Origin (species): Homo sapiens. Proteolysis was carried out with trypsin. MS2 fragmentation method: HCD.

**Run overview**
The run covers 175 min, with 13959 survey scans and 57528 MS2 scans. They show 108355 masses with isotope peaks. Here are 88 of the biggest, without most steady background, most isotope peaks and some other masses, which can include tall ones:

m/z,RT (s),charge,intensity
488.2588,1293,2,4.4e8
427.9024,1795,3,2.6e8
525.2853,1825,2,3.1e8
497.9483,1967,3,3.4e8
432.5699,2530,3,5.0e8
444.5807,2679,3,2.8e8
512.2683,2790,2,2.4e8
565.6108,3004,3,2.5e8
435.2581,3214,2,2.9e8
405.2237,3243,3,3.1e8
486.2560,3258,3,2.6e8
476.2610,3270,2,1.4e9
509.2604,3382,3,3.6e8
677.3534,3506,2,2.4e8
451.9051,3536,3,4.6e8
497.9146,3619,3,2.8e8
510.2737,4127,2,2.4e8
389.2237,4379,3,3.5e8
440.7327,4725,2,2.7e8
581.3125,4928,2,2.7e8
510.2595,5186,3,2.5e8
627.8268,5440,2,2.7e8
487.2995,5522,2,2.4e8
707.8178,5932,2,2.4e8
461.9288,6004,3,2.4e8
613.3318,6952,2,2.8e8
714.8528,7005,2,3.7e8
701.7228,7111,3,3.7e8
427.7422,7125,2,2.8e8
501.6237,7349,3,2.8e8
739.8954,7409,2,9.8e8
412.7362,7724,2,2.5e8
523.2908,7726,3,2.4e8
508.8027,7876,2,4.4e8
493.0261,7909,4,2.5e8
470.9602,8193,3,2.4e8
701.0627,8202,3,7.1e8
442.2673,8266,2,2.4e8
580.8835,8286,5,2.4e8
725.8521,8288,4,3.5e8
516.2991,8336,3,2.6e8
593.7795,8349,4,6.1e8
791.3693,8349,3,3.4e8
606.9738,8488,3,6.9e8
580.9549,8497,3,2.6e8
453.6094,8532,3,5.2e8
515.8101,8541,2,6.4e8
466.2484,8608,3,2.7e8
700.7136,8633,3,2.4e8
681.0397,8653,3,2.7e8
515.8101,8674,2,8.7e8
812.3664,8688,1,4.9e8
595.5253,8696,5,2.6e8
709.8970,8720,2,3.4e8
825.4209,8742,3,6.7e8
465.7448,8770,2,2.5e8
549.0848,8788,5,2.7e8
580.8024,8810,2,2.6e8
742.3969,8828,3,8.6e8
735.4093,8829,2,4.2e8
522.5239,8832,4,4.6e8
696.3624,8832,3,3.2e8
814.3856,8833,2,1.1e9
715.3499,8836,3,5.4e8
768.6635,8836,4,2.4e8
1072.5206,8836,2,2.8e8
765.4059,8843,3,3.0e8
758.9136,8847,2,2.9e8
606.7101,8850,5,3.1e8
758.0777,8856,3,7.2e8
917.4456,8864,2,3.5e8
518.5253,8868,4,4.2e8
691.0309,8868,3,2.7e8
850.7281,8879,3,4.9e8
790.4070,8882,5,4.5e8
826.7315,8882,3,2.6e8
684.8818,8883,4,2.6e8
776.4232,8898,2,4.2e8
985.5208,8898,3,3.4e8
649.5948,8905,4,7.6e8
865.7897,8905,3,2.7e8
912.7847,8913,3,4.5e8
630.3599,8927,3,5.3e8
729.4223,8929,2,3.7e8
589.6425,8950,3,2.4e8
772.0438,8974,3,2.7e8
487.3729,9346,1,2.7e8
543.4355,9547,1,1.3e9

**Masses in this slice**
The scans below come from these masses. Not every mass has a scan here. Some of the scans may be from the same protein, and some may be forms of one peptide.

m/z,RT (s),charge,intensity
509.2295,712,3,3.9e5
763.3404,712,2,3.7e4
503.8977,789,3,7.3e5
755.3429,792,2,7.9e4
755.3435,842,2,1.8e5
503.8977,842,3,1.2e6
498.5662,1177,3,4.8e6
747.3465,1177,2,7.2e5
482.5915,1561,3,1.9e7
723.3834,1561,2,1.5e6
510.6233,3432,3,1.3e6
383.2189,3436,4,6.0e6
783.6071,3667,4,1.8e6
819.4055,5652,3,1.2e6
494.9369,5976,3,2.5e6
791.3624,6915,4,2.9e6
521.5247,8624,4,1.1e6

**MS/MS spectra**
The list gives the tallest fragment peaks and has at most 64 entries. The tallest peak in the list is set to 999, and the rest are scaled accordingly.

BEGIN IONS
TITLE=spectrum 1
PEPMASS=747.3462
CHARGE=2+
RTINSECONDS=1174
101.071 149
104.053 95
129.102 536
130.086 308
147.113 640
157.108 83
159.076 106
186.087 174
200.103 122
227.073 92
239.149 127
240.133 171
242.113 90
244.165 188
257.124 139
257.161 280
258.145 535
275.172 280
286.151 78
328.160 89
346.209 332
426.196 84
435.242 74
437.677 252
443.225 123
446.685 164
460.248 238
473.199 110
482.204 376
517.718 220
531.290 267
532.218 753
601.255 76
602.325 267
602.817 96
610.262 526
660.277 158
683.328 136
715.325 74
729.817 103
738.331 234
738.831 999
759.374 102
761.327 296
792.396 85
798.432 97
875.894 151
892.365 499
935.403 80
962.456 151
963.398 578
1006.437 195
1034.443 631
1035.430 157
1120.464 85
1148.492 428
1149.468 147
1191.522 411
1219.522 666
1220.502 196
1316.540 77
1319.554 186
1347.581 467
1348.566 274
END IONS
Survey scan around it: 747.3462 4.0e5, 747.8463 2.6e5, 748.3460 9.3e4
Ranked matches: {"REMDQTMAANAQK": 0.99}
Peak labels:
101.07 imm(Q)
104.05 imm(M)
129.10 y1-H2O
130.09 y1-NH3
147.11 y1
186.09 int(AN)
200.10 int(AQ)
257.12 int(AAN)
257.16 y2-H2O
258.15 y2-NH3
275.17 y2
286.15 b2
328.16 int(AANA)
346.21 y3
437.68 b7-H2O^2
443.23 y4-NH3
446.69 b7^2
460.25 y4
473.20 b8-H2O^2
482.20 b8^2
517.72 b9^2
531.29 y5
532.22 b4
601.26 b11-H2O^2
602.33 y6
610.26 b11^2
660.28 b5
738.33 parent-H2O^2
738.83 parent-NH3^2
761.33 b6
892.37 b7
935.40 a8
962.46 y9
963.40 b8
1006.44 a9
1034.44 b9
1148.49 b10
1191.52 y11-NH3
1219.52 b11
1319.55 y12-H2O
1347.58 b12

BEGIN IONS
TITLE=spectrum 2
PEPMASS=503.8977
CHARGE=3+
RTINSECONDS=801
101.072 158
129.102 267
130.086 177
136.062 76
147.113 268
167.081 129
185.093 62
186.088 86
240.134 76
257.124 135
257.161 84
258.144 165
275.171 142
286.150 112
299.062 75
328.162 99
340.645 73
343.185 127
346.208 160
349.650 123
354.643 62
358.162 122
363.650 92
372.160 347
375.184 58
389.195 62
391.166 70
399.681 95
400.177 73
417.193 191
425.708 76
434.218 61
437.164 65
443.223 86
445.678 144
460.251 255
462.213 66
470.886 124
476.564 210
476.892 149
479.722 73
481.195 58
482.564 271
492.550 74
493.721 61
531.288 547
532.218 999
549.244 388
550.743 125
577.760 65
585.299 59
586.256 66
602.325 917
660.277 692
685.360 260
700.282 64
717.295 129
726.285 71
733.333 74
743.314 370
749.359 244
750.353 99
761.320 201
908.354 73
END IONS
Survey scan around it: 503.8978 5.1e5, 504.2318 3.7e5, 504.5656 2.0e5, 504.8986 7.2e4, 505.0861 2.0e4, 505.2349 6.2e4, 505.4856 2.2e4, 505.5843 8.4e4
Relative to scan 1, this peptide measures about 15.99 Da heavier. Shared peaks include scan 1's b5, b6, y1, y2, y3, y4, y5 and y6. Moved by the same mass: scan 1's b7 to 908.35.
Ranked matches: {"REMDQTM[Oxidation]AANAQK": 0.99}
Peak labels:
101.07 imm(Q)
129.10 y1-H2O
130.09 y1-NH3
147.11 y1
186.09 int(AN)
257.12 int(AAN)
257.16 y2-H2O
258.14 y2-NH3
275.17 y2
286.15 b2
328.16 int(AANA)
343.19 y7-CH4SO^2
346.21 y3
372.16 b6-H2O^2
375.18 y7^2
389.20 a3
391.17 int(TM[Oxidation]AA)
417.19 b3
425.71 y8^2
443.22 y4-NH3
445.68 b7-H2O^2
460.25 y4
481.20 b8-H2O^2
482.56 parent-CH4SO^3
531.29 y5
532.22 b4
585.30 y6-NH3
602.33 y6
660.28 b5
685.36 y7-CH4SO
733.33 a6
743.31 b6-H2O
749.36 y7
761.32 b6
908.35 b7

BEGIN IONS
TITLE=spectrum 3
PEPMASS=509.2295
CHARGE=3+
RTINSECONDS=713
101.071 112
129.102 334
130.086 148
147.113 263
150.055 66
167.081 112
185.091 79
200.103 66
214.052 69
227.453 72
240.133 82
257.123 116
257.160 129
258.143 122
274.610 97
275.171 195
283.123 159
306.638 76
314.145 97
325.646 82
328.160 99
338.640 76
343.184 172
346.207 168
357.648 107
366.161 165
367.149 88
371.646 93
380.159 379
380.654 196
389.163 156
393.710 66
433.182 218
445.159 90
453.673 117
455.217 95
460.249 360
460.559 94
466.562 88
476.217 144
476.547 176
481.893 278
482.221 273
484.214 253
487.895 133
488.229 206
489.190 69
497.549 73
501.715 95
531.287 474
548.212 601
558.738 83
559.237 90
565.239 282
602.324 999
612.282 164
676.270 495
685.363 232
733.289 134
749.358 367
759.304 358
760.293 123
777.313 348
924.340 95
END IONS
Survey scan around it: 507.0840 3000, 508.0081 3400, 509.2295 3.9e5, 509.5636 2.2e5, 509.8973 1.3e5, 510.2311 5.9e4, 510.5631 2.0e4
Relative to scan 2, the neutral mass is about 16.00 Da heavier. Shared peaks include scan 2's y1, y2, y3, y4, y5, y6 and y7. Moved by the same mass: scan 2's b3 to 433.18, b4 to 548.21, b5 to 676.27, b6 to 777.31.
Ranked matches: {"REM[Oxidation]DQTM[Oxidation]AANAQK": 0.99}
Peak labels:
101.07 imm(Q)
129.10 y1-H2O
130.09 y1-NH3
147.11 y1
200.10 int(AQ)
257.12 int(AAN)
257.16 y2-H2O
258.14 y2-NH3
274.61 b4^2
275.17 y2
314.15 int(NAQ)
328.16 int(AANA)
338.64 b5^2
346.21 y3
380.16 b6-H2O^2
380.65 b6-NH3^2
389.16 b6^2
433.18 b3
453.67 b7-H2O^2
460.25 y4
484.21 b4-CH4SO
487.90 parent-CH4SO^3
488.23 parent-CH4SO^3 13C
489.19 b8-H2O^2
531.29 y5
548.21 b4
602.32 y6
676.27 b5
685.36 y7-CH4SO
749.36 y7
759.30 b6-H2O
760.29 b6-NH3
777.31 b6

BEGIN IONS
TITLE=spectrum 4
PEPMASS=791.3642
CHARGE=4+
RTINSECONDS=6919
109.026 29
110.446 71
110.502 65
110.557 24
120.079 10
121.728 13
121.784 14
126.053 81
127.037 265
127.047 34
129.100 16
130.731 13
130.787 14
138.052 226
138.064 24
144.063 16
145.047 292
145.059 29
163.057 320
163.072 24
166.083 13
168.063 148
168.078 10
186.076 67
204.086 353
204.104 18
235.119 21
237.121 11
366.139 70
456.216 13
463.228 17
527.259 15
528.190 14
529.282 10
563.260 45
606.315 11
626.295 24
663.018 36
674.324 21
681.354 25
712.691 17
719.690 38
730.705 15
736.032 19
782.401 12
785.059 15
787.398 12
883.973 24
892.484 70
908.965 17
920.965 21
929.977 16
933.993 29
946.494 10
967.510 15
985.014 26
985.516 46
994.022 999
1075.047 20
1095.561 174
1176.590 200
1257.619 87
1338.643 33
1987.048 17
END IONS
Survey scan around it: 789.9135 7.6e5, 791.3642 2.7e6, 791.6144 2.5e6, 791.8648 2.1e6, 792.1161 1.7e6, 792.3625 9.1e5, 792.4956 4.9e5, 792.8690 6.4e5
Ranked matches: {"VAWLN[Glycan:HexNAc2Hex6]RSGIIFAGHDK": 0.90}
Peak labels:
120.08 imm(F)
138.05 HexNAc fragment oxonium
144.06 HexNAc fragment oxonium
145.06 int(SG)
168.06 HexNAc-2H2O oxonium
186.08 HexNAc-H2O oxonium
204.09 HexNAc oxonium
366.14 HexHexNAc oxonium
456.22 y4
527.26 y5
528.19 Hex2HexNAc oxonium
663.02 Y1^3
674.32 y6
730.71 Y2^3
787.40 y7
892.48 Y0^2
994.02 Y1^2
1095.56 Y2^2
1176.59 Y3^2
1257.62 Y4^2
1338.64 Y5^2
1987.05 Y1

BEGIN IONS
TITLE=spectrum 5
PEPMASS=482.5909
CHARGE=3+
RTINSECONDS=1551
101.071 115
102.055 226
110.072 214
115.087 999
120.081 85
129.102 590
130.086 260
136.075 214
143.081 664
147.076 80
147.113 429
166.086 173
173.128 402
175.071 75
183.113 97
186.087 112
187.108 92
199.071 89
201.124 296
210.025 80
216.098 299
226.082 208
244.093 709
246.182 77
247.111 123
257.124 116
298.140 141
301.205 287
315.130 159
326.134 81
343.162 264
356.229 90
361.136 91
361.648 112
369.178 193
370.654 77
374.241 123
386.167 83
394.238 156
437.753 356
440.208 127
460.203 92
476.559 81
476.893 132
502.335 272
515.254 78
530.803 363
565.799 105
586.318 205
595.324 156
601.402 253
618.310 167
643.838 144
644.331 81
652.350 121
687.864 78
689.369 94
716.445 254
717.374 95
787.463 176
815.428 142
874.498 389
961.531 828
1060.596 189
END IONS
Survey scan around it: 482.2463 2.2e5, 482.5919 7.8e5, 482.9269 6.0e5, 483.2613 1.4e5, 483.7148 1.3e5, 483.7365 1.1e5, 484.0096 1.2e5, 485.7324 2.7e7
Ranked matches: {"AANEVSSADVKQVK": 0.99}
Peak labels:
101.07 imm(Q)
102.06 imm(E)
115.09 a2
129.10 y1-H2O
130.09 y1-NH3
143.08 b2
147.08 int(SS-CO)
147.11 y1
175.07 int(SS)
186.09 int(AN)
187.11 int(VS)
216.10 int(NE-CO)
226.08 int(NE-H2O)
244.09 int(NE)
246.18 y2
257.12 b3
301.21 y5^2
315.13 int(ANE)
343.16 int(NEV)
356.23 y3-H2O
361.14 int(SSAD)
374.24 y3
386.17 b4
394.24 y7^2
437.75 y8^2
502.34 y4
530.80 y10^2
586.32 y11-H2O^2
595.32 y11^2
601.40 y5
643.84 y12-NH3^2
652.35 y12^2
687.86 y13^2
787.46 y7
874.50 y8
961.53 y9
1060.60 y10

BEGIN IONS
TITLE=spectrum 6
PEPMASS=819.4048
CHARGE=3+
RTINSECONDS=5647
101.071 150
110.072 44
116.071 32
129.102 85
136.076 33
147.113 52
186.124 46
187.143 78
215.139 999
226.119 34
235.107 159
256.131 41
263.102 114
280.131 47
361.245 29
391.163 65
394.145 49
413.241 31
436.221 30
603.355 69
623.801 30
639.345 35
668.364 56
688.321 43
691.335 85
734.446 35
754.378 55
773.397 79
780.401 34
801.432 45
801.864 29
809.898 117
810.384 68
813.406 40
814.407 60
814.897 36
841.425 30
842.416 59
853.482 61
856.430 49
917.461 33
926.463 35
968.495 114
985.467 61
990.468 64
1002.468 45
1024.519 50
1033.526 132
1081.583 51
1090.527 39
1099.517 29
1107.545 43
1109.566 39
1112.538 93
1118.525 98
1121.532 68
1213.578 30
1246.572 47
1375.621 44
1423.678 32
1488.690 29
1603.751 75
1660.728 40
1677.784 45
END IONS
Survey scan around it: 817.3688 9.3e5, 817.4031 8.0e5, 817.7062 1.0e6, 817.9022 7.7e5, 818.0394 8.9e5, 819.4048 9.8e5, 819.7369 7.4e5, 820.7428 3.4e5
Ranked matches: {"DFQPSRSTAQQELDGKPASPTPV": 0.99}
Peak labels:
101.07 imm(Q)
186.12 int(GK)
215.14 y2
226.12 int(QP)
235.11 a2
256.13 int(PAS)
263.10 b2
391.16 b3
413.24 y4
623.80 b11^2
668.36 y7
688.32 b12^2
813.41 parent-H2O^3
853.48 y9
968.50 y10
990.47 b9
1024.52 y20-H2O^2
1033.53 y20^2
1081.58 y11
1090.53 a10
1112.54 b21-H2O^2
1118.53 b10
1121.53 b21^2
1246.57 b11
1375.62 b12
1488.69 b13
1603.75 b14
1660.73 b15

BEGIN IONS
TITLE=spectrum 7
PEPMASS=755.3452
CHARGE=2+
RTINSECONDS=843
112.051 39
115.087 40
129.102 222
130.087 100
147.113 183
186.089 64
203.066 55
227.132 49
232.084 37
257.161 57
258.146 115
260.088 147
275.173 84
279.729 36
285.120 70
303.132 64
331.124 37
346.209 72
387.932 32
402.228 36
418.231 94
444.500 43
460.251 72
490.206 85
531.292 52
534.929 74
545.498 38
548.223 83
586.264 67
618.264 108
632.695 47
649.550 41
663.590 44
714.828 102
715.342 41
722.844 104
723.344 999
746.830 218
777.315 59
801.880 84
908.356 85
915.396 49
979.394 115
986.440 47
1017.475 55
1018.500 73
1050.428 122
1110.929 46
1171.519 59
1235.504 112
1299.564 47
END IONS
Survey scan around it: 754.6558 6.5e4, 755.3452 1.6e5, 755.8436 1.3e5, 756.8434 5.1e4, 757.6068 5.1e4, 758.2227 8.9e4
Same neutral mass as scan 2, in a different charge state. A modification may sit on another residue here, which would move the fragments between the two sites. Recurring here: that scan's b7, y1, y2, y3, y4 and y5.
Ranked matches: {"REM[Oxidation]DQTMAANAQK": 0.98}
Peak labels:
129.10 y1-H2O
130.09 y1-NH3
147.11 y1
257.16 y2-H2O
258.15 y2-NH3
275.17 y2
346.21 y3
460.25 y4
490.21 b8^2
531.29 y5
548.22 b4
618.26 b11^2
723.34 parent-CH4SO^2
746.83 parent-NH3^2
777.32 b6
908.36 b7
915.40 b8-CH4SO
979.39 b8
986.44 b9-CH4SO
1050.43 b9
1171.52 b11-CH4SO
1235.50 b11

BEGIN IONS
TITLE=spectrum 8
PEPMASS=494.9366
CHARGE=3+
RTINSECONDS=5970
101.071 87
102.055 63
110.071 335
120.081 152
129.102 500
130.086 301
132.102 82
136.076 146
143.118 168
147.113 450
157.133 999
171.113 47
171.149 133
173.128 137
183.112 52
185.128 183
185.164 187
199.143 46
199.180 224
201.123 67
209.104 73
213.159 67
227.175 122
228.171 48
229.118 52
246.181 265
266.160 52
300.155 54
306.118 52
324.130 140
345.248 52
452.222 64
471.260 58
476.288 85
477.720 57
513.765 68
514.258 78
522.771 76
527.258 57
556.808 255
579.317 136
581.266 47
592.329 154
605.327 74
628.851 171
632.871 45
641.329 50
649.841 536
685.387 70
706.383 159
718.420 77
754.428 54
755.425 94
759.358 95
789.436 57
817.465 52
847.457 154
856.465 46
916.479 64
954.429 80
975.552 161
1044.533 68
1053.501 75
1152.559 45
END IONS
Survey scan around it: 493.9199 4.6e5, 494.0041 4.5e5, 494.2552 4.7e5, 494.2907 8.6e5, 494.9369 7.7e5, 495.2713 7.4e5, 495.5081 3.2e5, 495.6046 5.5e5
Ranked matches: {"ALDAHKELEMVVK": 0.99}
Peak labels:
102.06 imm(E)
110.07 imm(H)
129.10 y1-H2O
130.09 y1-NH3
147.11 y1
157.13 a2
171.15 int(VV-CO)
173.13 y3^2
185.13 b2
199.14 int(VV)
201.12 int(LD-CO)
209.10 int(AH)
228.17 y2-H2O
229.12 int(LD)
246.18 y2
266.16 int(HK)
300.16 b3
324.13 int(DAH)
345.25 y3
452.22 int(DAHK)
471.26 y12^3
476.29 y4
556.81 y9^2
592.33 y10^2
605.33 y5
641.33 y11-NH3^2
649.84 y11^2
706.38 y12^2
718.42 y6
847.46 y7
975.55 y8

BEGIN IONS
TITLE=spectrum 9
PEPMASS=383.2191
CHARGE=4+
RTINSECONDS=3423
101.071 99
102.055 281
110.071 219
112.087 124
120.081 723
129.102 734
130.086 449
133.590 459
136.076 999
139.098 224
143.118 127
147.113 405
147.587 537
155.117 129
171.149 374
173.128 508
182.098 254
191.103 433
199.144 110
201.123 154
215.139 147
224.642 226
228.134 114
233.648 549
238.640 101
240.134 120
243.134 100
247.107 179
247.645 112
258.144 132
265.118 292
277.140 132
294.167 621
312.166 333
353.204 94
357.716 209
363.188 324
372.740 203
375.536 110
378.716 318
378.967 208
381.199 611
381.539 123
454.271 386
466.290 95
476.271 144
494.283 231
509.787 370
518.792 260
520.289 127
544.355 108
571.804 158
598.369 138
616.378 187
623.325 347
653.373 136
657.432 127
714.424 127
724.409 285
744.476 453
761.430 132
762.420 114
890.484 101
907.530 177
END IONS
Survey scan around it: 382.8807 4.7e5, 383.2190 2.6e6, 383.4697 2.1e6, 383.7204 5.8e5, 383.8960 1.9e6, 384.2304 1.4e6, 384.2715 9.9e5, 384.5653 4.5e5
Ranked matches: {"RHSLEYSLRIQK": 0.99}
Peak labels:
101.07 imm(Q)
102.06 imm(E)
110.07 imm(H)
112.09 imm(R-NH3)
129.10 y1-H2O
130.09 y1-NH3
136.08 imm(Y)
147.11 y1
147.59 b2^2
173.13 int(SL-CO)
182.10 b3-H2O^2
191.10 b3^2
201.12 int(SL)
215.14 int(LE-CO)
238.64 b4-H2O^2
243.13 int(LE)
247.65 b4^2
258.14 y2-NH3
277.14 b2-NH3
294.17 b2
312.17 b5^2
353.20 a3
363.19 b3-H2O
372.74 y6^2
378.72 parent-H2O^4
378.97 parent-H2O^4 13C
381.20 b3
381.54 b9^3
454.27 y7^2
466.29 a4
476.27 b4-H2O
494.28 b4
509.79 y8-H2O^2
518.79 y8^2
520.29 int(YSLR)
544.36 y4
571.80 b9^2
623.33 b5
744.48 y6
907.53 y7

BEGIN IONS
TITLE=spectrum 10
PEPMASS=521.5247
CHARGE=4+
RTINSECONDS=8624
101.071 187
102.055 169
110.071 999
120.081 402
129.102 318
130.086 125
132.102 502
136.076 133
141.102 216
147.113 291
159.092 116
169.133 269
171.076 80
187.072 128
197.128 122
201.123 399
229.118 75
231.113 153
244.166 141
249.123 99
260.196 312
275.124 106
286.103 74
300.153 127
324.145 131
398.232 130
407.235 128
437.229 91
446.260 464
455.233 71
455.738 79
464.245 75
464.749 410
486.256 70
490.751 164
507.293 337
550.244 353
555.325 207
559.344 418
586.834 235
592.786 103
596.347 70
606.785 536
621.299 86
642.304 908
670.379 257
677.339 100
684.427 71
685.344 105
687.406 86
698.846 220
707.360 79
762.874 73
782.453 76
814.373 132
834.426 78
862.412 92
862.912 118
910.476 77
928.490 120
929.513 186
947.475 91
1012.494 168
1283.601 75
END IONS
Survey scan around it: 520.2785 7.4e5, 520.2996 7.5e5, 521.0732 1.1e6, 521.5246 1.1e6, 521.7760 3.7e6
Ranked matches: {"STDPEHRFELALQLGELK": 0.99}
Peak labels:
101.07 imm(Q)
102.06 imm(E)
110.07 imm(H)
120.08 imm(F)
129.10 y1-H2O
130.09 y1-NH3
147.11 y1
171.08 b2-H2O
187.07 int(GE)
260.20 y2
275.12 b7^3
286.10 b3-H2O
300.15 int(LGE)
446.26 y4
550.24 b9^2
559.34 y5
606.79 b10^2
642.30 b11^2
670.38 y6-NH3
687.41 y6
698.85 b12^2
762.87 b13^2
1283.60 b11

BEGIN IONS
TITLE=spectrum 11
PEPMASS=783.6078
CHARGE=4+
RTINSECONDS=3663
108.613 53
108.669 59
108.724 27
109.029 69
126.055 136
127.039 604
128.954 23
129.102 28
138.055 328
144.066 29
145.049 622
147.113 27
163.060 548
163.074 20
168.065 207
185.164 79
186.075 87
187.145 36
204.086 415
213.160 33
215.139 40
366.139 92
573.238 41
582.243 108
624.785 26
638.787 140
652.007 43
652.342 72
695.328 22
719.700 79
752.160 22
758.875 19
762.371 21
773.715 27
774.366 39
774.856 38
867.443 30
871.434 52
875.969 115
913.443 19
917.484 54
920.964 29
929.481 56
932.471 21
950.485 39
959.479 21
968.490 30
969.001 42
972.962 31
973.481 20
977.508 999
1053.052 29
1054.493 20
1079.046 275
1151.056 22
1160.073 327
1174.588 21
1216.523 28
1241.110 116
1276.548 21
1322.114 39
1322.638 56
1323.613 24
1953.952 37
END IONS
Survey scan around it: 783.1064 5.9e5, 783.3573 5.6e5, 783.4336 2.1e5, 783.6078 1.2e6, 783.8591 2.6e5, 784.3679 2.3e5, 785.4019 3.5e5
Ranked matches: unassigned

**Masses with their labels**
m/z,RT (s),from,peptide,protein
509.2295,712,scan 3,REM[Oxidation]DQTM[Oxidation]AANAQK,CMPK1
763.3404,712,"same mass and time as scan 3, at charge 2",REM[Oxidation]DQTM[Oxidation]AANAQK,CMPK1
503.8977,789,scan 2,REMDQTM[Oxidation]AANAQK,CMPK1
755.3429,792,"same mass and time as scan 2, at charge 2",REMDQTM[Oxidation]AANAQK,CMPK1
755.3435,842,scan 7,REM[Oxidation]DQTMAANAQK,CMPK1
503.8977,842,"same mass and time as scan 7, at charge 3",REM[Oxidation]DQTMAANAQK,CMPK1
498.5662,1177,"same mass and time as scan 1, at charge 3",REMDQTMAANAQK,CMPK1
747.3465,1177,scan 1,REMDQTMAANAQK,CMPK1
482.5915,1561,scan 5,AANEVSSADVKQVK,LSAMP
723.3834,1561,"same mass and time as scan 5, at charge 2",AANEVSSADVKQVK,LSAMP
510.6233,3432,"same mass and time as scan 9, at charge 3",RHSLEYSLRIQK,LSAMP
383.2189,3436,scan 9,RHSLEYSLRIQK,LSAMP
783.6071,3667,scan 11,unknown,-
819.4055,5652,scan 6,DFQPSRSTAQQELDGKPASPTPV,COPB2
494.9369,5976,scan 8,ALDAHKELEMVVK,NGEF
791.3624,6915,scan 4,VAWLN[Glycan:HexNAc2Hex6]RSGIIFAGHDK,LSAMP
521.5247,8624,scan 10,STDPEHRFELALQLGELK,COPB2

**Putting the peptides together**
- Scans 4, 5 and 9: 3 peptides of Limbic system-associated membrane protein (LSAMP, Q13449). These scans cover residues 62-77, 89-100 and 199-212 of its 338 residues.
- Scans 6 and 10: 2 peptides of Coatomer subunit beta' (COPB2, P35606). These scans cover residues 638-655 and 841-863 of its 906 residues.